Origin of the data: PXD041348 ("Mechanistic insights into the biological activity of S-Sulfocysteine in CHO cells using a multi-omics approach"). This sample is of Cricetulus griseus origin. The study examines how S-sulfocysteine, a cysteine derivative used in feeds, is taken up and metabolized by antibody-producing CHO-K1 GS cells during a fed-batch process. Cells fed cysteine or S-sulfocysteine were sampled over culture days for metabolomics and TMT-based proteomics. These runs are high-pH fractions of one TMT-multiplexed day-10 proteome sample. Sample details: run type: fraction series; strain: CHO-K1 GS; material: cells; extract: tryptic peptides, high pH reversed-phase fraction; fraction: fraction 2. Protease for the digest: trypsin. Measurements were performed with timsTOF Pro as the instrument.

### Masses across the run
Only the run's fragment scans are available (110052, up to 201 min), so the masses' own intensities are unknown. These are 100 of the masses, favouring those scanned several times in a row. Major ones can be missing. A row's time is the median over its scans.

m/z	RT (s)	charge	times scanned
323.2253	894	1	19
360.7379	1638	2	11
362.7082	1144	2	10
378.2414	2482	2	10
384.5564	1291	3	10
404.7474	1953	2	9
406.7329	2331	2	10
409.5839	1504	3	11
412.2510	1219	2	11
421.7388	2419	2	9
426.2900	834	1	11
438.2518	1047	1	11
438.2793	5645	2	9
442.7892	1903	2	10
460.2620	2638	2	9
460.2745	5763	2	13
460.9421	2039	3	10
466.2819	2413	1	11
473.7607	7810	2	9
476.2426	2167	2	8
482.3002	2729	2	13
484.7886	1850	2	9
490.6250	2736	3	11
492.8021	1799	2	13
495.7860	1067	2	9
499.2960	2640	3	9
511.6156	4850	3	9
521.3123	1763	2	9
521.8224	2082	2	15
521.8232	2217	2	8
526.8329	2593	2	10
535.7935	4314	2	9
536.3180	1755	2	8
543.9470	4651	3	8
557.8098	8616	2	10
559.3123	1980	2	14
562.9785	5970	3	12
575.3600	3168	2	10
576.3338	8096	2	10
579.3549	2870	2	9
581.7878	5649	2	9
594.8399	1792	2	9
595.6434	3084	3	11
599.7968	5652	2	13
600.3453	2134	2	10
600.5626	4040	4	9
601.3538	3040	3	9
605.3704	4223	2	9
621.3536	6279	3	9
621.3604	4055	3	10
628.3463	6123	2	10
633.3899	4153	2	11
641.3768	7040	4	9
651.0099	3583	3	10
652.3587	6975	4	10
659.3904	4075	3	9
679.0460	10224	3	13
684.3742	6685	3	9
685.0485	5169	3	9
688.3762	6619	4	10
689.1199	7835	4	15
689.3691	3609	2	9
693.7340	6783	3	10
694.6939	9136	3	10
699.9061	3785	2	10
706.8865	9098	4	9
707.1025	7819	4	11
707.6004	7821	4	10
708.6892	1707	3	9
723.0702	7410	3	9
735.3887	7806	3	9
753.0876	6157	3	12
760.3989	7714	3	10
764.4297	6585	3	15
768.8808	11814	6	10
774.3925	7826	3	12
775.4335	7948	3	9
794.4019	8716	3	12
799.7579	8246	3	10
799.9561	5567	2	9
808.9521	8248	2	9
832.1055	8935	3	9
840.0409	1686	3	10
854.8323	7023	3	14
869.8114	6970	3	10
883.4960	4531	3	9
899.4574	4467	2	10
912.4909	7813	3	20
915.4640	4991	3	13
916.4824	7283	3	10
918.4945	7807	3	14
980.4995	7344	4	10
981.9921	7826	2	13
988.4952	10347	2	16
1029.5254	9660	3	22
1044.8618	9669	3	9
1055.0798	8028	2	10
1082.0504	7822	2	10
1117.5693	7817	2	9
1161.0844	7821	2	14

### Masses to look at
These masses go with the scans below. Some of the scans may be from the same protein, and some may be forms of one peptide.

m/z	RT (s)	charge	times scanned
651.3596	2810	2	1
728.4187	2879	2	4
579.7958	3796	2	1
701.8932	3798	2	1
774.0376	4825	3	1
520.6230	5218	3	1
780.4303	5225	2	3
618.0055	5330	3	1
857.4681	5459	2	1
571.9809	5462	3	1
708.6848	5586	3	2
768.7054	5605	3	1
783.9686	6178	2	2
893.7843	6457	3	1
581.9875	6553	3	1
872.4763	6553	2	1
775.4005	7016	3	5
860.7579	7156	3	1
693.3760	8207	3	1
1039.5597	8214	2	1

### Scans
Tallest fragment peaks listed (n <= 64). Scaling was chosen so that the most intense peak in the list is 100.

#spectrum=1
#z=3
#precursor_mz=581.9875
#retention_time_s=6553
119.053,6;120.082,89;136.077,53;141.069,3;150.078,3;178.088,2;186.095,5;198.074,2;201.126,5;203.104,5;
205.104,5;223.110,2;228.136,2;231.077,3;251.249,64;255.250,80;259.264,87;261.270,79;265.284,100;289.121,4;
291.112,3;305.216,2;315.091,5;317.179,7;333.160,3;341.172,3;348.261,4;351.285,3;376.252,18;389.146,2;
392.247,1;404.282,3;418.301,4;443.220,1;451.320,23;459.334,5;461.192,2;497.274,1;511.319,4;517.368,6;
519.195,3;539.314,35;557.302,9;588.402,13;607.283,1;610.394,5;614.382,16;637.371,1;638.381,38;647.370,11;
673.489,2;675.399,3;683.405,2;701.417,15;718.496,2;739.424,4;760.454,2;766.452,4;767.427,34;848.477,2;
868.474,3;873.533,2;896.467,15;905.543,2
Candidates:
#1 (tmtpro)-AYVEEFSYK(tmtpro), 0.99
Fragment ions:
  451.32 y1+
  614.38 y2+
  701.42 y3+
  848.48 y4+
  376.25 b1+
  539.31 b2+
  638.38 b3+
  767.43 b4+
  896.47 b5+
  683.41 y3-H2O+
  348.26 a1+
  511.32 a2+
  610.39 a3+
  868.47 a5+
  120.08 imm F
  136.08 imm Y
  305.22 whole tag
Likely co-fragmented peptide: (tmtpro)-VQDILVTDPPTSR (3+, m/z 582.33): y5+ 557.30, b3+ 647.37, b4+ 760.45, b5+ 873.53

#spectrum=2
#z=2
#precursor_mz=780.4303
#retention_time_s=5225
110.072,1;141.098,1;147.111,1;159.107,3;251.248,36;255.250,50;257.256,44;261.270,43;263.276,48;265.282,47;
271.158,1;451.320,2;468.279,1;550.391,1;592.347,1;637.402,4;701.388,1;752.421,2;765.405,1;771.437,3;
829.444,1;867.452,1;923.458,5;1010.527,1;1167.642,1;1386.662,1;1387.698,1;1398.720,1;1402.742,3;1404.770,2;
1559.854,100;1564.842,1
Candidates:
#1 (tmtpro)-SVTTDDWK(tmtpro), 0.90
Fragment ions:
  451.32 y1+
  637.40 y2+
  752.42 y3+
  867.45 y4+
  923.46 b6+
  771.44 prec-H2O++
  1559.85 prec+

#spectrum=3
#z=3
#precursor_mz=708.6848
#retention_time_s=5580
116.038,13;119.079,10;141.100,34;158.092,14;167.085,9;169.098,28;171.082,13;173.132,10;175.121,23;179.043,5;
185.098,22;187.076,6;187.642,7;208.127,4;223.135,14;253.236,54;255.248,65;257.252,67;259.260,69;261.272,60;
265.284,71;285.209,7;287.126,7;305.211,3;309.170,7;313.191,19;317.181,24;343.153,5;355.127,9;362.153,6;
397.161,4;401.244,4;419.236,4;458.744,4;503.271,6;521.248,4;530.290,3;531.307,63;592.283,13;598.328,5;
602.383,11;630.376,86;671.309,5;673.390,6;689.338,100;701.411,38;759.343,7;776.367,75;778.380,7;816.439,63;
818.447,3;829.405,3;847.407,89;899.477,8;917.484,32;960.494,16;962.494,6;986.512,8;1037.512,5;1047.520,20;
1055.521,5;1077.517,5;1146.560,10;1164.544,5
Candidates:
#1 (tmtpro)-PEVADTC(cam)SLASPASVC(cam)R, 0.99
Fragment ions:
  175.12 y1+
  521.25 y4+
  592.28 y5+
  689.34 y6+
  776.37 y7+
  847.41 y8+
  960.49 y9+
  1047.52 y10+
  531.31 b2+
  630.38 b3+
  701.41 b4+
  816.44 b5+
  917.48 b6+
  1077.52 b7+
  1164.54 b8+
  158.09 y1-NH3+
  759.34 y7-NH3+
  899.48 b6-H2O+
  602.38 a3+
  141.10 internal PA-CO
  169.10 internal PA
  305.21 whole tag

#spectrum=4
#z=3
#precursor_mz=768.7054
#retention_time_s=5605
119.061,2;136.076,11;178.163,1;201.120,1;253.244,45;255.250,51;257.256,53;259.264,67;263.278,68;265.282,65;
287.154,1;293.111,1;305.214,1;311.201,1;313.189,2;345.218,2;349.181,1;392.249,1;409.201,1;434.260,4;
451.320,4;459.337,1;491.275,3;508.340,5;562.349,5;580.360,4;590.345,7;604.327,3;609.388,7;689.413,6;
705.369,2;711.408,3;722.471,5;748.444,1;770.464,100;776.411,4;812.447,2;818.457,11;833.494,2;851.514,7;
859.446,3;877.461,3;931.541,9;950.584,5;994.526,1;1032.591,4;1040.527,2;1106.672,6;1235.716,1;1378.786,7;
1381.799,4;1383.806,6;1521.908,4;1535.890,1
Candidates:
#1 (tmtpro)-SPDTATYC(cam)YETMEK(tmtpro), 0.90
Fragment ions:
  451.32 y1+
  580.36 y2+
  711.41 y3+
  812.45 y4+
  392.25 b1+
  604.33 b3+
  705.37 b4+
  776.41 b5+
  877.46 b6+
  1040.53 b7+
  562.35 y2-H2O+
  859.45 b6-H2O+
  136.08 imm Y
  305.21 whole tag

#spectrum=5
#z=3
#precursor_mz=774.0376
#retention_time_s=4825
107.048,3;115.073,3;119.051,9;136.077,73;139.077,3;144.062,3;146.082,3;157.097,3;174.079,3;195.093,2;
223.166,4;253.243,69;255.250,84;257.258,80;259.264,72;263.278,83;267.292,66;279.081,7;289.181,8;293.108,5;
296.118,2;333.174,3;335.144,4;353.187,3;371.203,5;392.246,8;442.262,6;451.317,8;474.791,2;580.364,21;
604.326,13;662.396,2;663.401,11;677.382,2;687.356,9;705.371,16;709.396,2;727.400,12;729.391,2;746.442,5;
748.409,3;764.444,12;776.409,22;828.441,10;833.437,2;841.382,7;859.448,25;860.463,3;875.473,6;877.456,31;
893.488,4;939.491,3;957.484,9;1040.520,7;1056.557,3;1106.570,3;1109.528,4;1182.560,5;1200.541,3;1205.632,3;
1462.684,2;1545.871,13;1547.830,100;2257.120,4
Compared with scan 4, this peptide measures about 16.00 Da heavier. Shared peaks include scan 4's b1+, b3+, b4+, b5+, b6+, b7+, y1+ and y2+. Shifted by that mass: that scan's y3+ to 727.40, y4+ to 828.44.
Candidates:
#1 (tmtpro)-SPDTATYC(cam)YETM(ox)EK(tmtpro), 0.99
Fragment ions:
  451.32 y1+
  580.36 y2+
  727.40 y3+
  828.44 y4+
  957.48 y5+
  392.25 b1+
  604.33 b3+
  705.37 b4+
  776.41 b5+
  877.46 b6+
  1040.52 b7+
  1200.54 b8+
  663.40 y3-CH4SO+
  764.44 y4-CH4SO+
  893.49 y5-CH4SO+
  1056.56 y6-CH4SO+
  687.36 b4-H2O+
  859.45 b6-H2O+
  677.38 a4+
  748.41 a5+
  136.08 imm Y

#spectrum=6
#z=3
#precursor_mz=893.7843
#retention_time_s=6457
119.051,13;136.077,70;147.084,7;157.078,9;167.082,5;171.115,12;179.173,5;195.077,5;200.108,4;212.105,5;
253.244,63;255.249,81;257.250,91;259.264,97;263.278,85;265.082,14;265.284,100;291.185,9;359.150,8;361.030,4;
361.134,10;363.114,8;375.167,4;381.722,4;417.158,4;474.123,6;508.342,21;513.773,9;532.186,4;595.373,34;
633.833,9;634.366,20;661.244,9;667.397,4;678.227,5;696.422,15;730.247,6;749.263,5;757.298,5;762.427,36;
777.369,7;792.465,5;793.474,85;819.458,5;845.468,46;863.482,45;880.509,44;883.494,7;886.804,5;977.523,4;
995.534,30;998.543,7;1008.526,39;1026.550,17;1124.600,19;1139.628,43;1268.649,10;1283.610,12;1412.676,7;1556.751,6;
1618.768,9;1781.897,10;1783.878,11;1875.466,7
Candidates:
#1 (tmtpro)-SELQTYIEQC(cam)QDSPTSGK(tmtpro), 0.99
Fragment ions:
  508.34 y2+
  595.37 y3+
  696.42 y4+
  793.47 y5+
  880.51 y6+
  995.53 y7+
  1283.61 y9+
  634.37 b3+
  762.43 b4+
  863.48 b5+
  1026.55 b6+
  1139.63 b7+
  1268.65 b8+
  1556.75 b10+
  977.52 y7-H2O+
  845.47 b5-H2O+
  1008.53 b6-H2O+
  998.54 a6+
  417.16 internal QC(cam)Q
  532.19 internal QC(cam)QD
  136.08 imm Y

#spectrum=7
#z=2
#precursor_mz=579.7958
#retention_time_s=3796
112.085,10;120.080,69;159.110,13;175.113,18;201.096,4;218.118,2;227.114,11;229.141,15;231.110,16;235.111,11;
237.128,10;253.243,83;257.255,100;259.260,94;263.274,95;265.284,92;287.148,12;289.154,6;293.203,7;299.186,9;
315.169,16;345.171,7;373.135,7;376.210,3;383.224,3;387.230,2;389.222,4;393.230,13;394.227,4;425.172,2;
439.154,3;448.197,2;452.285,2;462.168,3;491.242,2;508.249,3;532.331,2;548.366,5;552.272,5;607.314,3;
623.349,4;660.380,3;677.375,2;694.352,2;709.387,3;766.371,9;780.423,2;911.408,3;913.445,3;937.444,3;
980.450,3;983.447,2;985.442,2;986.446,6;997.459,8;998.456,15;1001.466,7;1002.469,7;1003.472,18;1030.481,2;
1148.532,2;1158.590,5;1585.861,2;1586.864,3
Candidates:
#1 (tmtpro)-C(cam)SVDFAR, 0.90
Fragment ions:
  393.23 y3+
  508.25 y4+
  607.31 y5+
  694.35 y6+
  552.27 b2+
  766.37 b4+
  913.45 b5+
  623.35 a3+
  1158.59 prec+
  120.08 imm F

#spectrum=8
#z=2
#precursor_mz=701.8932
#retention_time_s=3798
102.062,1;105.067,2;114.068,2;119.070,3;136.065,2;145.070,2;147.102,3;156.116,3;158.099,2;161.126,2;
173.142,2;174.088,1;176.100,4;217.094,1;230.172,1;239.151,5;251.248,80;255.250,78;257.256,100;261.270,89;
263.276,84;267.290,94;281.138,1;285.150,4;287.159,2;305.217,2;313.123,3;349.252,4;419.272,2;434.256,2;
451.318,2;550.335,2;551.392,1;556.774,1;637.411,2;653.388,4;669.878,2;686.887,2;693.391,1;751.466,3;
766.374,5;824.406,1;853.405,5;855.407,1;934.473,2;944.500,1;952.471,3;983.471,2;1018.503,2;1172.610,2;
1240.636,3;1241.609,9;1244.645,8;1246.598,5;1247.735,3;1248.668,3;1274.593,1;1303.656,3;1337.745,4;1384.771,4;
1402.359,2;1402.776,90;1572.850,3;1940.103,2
Candidates:
#1 (tmtpro)-ESMNSVK(tmtpro), 0.90
Fragment ions:
  451.32 y1+
  637.41 y3+
  751.47 y4+
  434.26 b1+
  766.37 b4+
  853.41 b5+
  952.47 b6+
  934.47 b6-H2O+
  693.39 prec-NH3++
  1402.78 prec+

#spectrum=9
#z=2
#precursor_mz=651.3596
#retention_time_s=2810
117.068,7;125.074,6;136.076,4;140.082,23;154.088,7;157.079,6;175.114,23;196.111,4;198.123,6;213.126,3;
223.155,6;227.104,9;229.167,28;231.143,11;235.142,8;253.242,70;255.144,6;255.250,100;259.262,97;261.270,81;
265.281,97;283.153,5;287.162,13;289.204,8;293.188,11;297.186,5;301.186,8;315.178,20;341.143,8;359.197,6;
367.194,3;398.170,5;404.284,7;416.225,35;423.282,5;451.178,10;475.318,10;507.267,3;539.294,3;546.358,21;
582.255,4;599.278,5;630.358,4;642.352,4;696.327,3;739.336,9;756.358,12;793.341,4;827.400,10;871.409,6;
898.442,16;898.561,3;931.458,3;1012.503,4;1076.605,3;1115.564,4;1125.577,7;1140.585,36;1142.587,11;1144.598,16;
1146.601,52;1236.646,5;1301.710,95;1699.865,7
Candidates:
#1 (tmtpro)-VAAPQDGSPR, 0.90
Fragment ions:
  359.20 y3+
  416.23 y4+
  756.36 y7+
  827.40 y8+
  898.44 y9+
  404.28 b1+
  475.32 b2+
  546.36 b3+
  255.14 y2-NH3+
  739.34 y7-NH3+
  642.35 prec-H2O++
  1301.71 prec+

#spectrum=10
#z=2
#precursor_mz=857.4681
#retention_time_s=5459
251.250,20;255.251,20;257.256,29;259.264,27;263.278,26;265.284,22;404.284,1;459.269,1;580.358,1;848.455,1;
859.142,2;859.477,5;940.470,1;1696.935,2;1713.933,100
Candidates:
#1 (tmtpro)-VAALDC(cam)AEEK(tmtpro), 0.90
Fragment ions:
  580.36 y2+
  940.47 y5+
  404.28 b1+
  848.46 prec-H2O++
  1713.93 prec+

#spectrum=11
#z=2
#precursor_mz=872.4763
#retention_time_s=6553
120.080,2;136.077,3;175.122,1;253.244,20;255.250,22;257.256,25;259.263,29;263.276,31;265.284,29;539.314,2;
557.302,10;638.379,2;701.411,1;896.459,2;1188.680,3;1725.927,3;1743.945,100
The same neutral mass as scan 1, in a different charge state and at about the same time. Recurring here: scan 1's b2+, b3+, b5+ and y3+.
Candidates:
#1 (tmtpro)-AYVEEFSYK(tmtpro), 0.90
Fragment ions:
  701.41 y3+
  539.31 b2+
  638.38 b3+
  896.46 b5+
  1743.95 prec+
  120.08 imm F
  136.08 imm Y

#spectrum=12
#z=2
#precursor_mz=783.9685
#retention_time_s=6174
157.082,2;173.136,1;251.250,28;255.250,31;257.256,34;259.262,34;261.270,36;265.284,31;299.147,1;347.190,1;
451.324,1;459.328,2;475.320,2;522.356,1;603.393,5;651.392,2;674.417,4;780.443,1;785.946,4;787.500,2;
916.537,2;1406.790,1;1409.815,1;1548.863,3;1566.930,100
Candidates:
#1 (tmtpro)-GLQALEEAK(tmtpro), 0.90
Fragment ions:
  451.32 y1+
  522.36 y2+
  651.39 y3+
  780.44 y4+
  475.32 b2+
  674.42 b4+
  787.50 b5+
  916.54 b6+
  1566.93 prec+

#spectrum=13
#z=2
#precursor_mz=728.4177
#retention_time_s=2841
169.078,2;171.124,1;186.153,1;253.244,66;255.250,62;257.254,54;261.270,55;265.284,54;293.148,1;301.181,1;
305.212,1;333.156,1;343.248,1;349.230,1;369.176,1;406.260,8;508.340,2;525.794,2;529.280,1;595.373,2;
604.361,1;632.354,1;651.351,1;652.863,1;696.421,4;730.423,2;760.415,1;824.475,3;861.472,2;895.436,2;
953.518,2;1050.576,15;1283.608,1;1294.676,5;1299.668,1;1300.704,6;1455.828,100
Candidates:
#1 (tmtpro)-TPEQTSGK(tmtpro), 0.90
Fragment ions:
  508.34 y2+
  595.37 y3+
  696.42 y4+
  824.48 y5+
  953.52 y6+
  1050.58 y7+
  525.79 y7++
  406.26 b1+
  632.35 b3+
  760.42 b4+
  861.47 b5+
  604.36 a3+
  1455.83 prec+
  305.21 whole tag

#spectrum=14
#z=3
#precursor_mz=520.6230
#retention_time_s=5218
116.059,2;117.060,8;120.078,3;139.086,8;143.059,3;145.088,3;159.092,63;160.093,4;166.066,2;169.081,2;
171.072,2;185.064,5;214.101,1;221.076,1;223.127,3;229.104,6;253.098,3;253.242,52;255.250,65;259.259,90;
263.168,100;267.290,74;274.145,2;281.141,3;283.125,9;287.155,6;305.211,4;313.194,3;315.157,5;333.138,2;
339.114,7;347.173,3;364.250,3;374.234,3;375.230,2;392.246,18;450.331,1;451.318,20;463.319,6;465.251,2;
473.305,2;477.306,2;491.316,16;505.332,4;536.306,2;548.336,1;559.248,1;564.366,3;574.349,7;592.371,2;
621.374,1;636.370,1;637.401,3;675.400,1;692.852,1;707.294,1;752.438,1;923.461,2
The same neutral mass as scan 2, at another charge and at about the same time. Shared peaks include scan 2's b6+, y1+, y2+ and y3+.
Candidates:
#1 (tmtpro)-SVTTDDWK(tmtpro), 0.99
Fragment ions:
  451.32 y1+
  637.40 y2+
  752.44 y3+
  392.25 b1+
  491.32 b2+
  592.37 b3+
  923.46 b6+
  473.31 b2-H2O+
  574.35 b3-H2O+
  675.40 b4-H2O+
  364.25 a1+
  463.32 a2+
  564.37 a3+
  159.09 imm W

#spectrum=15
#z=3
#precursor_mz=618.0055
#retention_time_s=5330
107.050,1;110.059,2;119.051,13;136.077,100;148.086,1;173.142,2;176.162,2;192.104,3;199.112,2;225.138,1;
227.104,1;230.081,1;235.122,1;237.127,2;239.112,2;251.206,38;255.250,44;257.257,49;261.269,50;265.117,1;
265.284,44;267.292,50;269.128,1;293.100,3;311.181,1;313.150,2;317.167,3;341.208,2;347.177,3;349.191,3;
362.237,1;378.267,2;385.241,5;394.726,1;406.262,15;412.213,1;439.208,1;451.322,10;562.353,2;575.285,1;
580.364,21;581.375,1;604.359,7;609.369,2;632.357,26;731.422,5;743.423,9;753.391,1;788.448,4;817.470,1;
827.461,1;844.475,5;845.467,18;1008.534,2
Candidates:
#1 (tmtpro)-TPEVGGYTYEK(tmtpro), 0.99
Fragment ions:
  451.32 y1+
  580.36 y2+
  743.42 y3+
  844.48 y4+
  406.26 b1+
  632.36 b3+
  731.42 b4+
  788.45 b5+
  845.47 b6+
  1008.53 b7+
  562.35 y2-H2O+
  827.46 b6-H2O+
  378.27 a1+
  604.36 a3+
  817.47 a6+
  136.08 imm Y

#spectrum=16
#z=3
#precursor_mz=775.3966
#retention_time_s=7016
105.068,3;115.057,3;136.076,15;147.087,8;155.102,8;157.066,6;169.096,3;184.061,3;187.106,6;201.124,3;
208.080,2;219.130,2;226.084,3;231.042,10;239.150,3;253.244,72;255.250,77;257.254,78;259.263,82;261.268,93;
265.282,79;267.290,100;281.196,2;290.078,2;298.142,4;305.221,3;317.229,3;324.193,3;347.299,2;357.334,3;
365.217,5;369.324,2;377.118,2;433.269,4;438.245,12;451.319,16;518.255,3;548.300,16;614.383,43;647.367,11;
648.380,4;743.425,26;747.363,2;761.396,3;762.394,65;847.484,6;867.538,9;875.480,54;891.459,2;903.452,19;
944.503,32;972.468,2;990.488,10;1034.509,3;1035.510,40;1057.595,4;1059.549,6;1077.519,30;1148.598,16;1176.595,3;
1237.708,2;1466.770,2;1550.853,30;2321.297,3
Candidates:
#1 (tmtpro)-QDVDLC(cam)LVSSC(cam)EYK(tmtpro), 0.99
Fragment ions:
  451.32 y1+
  614.38 y2+
  743.43 y3+
  903.45 y4+
  990.49 y5+
  1077.52 y6+
  1176.60 y7+
  433.27 b1+
  548.30 b2+
  647.37 b3+
  762.39 b4+
  875.48 b5+
  1035.51 b6+
  1148.60 b7+
  972.47 y5-H2O+
  847.48 a5+
  136.08 imm Y

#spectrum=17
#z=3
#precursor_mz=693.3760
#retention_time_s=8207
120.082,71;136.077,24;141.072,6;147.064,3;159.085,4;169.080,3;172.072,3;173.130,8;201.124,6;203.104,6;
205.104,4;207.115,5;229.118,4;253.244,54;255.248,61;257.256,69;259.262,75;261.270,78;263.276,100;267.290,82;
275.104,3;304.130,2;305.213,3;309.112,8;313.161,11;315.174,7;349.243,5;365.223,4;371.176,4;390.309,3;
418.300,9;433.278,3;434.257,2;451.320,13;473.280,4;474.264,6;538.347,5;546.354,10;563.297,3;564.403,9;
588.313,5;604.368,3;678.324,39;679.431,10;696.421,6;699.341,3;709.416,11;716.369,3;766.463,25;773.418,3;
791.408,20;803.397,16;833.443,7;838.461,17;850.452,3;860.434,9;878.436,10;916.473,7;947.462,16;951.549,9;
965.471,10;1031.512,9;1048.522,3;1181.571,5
Candidates:
#1 (tmtpro)-EEDLSSFSISDLK(tmtpro), 0.99
Fragment ions:
  451.32 y1+
  564.40 y2+
  679.43 y3+
  766.46 y4+
  434.26 b1+
  563.30 b2+
  678.32 b3+
  791.41 b4+
  878.44 b5+
  965.47 b6+
  860.43 b5-H2O+
  947.46 b6-H2O+
  1181.57 b8-H2O+
  120.08 imm F
  305.21 whole tag

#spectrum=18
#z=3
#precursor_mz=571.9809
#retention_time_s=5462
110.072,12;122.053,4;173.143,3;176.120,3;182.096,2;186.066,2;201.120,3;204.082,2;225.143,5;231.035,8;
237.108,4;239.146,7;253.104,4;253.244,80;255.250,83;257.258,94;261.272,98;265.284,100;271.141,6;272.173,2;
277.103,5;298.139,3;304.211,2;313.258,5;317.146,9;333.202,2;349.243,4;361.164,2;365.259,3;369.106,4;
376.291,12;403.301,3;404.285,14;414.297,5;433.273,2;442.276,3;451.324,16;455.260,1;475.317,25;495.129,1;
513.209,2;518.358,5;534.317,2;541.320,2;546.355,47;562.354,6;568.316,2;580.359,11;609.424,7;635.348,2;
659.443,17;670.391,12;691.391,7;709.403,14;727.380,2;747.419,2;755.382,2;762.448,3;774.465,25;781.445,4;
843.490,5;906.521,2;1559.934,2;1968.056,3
Candidates:
#1 (tmtpro)-VAALDC(cam)AEEK(tmtpro), 0.99
Fragment ions:
  451.32 y1+
  580.36 y2+
  709.40 y3+
  404.29 b1+
  475.32 b2+
  546.36 b3+
  659.44 b4+
  774.47 b5+
  562.35 y2-H2O+
  691.39 y3-H2O+
  376.29 a1+
  518.36 a3+

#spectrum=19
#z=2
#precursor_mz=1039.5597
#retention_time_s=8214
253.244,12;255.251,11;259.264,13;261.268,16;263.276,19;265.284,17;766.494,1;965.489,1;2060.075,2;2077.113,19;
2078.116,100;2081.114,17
Candidates:
#1 (tmtpro)-EEDLSSFSISDLK(tmtpro), 0.60
#2 other, 0.40
Fragment ions:
  965.49 b6+
  2078.12 prec+

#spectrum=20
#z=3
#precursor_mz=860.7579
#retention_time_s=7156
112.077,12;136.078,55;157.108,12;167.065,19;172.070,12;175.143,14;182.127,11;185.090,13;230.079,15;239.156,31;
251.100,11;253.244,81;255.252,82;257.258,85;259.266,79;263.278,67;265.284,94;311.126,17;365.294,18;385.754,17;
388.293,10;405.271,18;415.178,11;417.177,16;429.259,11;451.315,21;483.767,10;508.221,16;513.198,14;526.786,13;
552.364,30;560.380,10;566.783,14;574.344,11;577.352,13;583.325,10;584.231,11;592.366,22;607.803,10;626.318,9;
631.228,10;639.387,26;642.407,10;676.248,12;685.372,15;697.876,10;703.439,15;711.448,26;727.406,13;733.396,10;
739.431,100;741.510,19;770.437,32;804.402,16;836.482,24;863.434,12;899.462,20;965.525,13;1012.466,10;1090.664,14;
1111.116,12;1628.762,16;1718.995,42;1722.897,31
Candidates:
#1 (tmtpro)-ISSFPESESYSYEMSTK(tmtpro), 0.99
Fragment ions:
  451.32 y1+
  552.36 y2+
  639.39 y3+
  770.44 y4+
  592.37 b3+
  739.43 b4+
  836.48 b5+
  965.53 b6+
  566.78 y7-NH3++
  574.34 b3-H2O+
  136.08 imm Y

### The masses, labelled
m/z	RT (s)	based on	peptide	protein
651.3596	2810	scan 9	(tmtpro)-VAAPQDGSPR	Sra1
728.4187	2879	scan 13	(tmtpro)-TPEQTSGK(tmtpro)	Lta4h
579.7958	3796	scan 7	(tmtpro)-C(cam)SVDFAR	Lta4h
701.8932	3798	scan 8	(tmtpro)-ESMNSVK(tmtpro)	Qsox2
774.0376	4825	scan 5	(tmtpro)-SPDTATYC(cam)YETM(ox)EK(tmtpro)	Map1b
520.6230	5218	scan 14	(tmtpro)-SVTTDDWK(tmtpro)	Lta4h
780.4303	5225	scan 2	(tmtpro)-SVTTDDWK(tmtpro)	Lta4h
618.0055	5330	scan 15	(tmtpro)-TPEVGGYTYEK(tmtpro)	Map1b
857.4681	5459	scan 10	(tmtpro)-VAALDC(cam)AEEK(tmtpro)	Qsox2
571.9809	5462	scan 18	(tmtpro)-VAALDC(cam)AEEK(tmtpro)	Qsox2
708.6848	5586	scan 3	(tmtpro)-PEVADTC(cam)SLASPASVC(cam)R	Lta4h
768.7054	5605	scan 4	(tmtpro)-SPDTATYC(cam)YETMEK(tmtpro)	Map1b
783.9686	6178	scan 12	(tmtpro)-GLQALEEAK(tmtpro)	Qsox2
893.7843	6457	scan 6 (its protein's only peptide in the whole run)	(tmtpro)-SELQTYIEQC(cam)QDSPTSGK(tmtpro)	Mucolipin-1 (A0A061I3P6) (rests on one peptide)
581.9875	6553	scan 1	(tmtpro)-AYVEEFSYK(tmtpro)	Lta4h
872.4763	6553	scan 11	(tmtpro)-AYVEEFSYK(tmtpro)	Lta4h
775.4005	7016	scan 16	(tmtpro)-QDVDLC(cam)LVSSC(cam)EYK(tmtpro)	Map1b
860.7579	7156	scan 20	(tmtpro)-ISSFPESESYSYEMSTK(tmtpro)	Map1b
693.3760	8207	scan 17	(tmtpro)-EEDLSSFSISDLK(tmtpro)	Lta4h
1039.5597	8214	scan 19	(tmtpro)-EEDLSSFSISDLK(tmtpro) (uncertain)	Lta4h, if the peptide is right

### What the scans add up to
- Scans 1, 2, 3, 7, 11, 13, 14 and 17: 6 peptides of Leukotriene A(4) hydrolase (Lta4h, A0A3L7IHY9). These scans cover residues 2-18, 26-32, 120-127, 410-426 and 481-493 of its 611 residues. Scan 19 may belong here too.
- Scans 4, 5, 15, 16 and 20: 4 peptides of Microtubule-associated protein 1B isoform X2 (Map1b, A0A9J7GQS9). These scans cover residues 1997-2007, 2045-2061, 2065-2078 and 2109-2122 of its 2499 residues.
- Scans 8, 10, 12 and 18: 3 peptides of Sulfhydryl oxidase (Qsox2, A0A8C2MNR9). These scans cover residues 108-117, 480-486 and 629-637 of its 689 residues.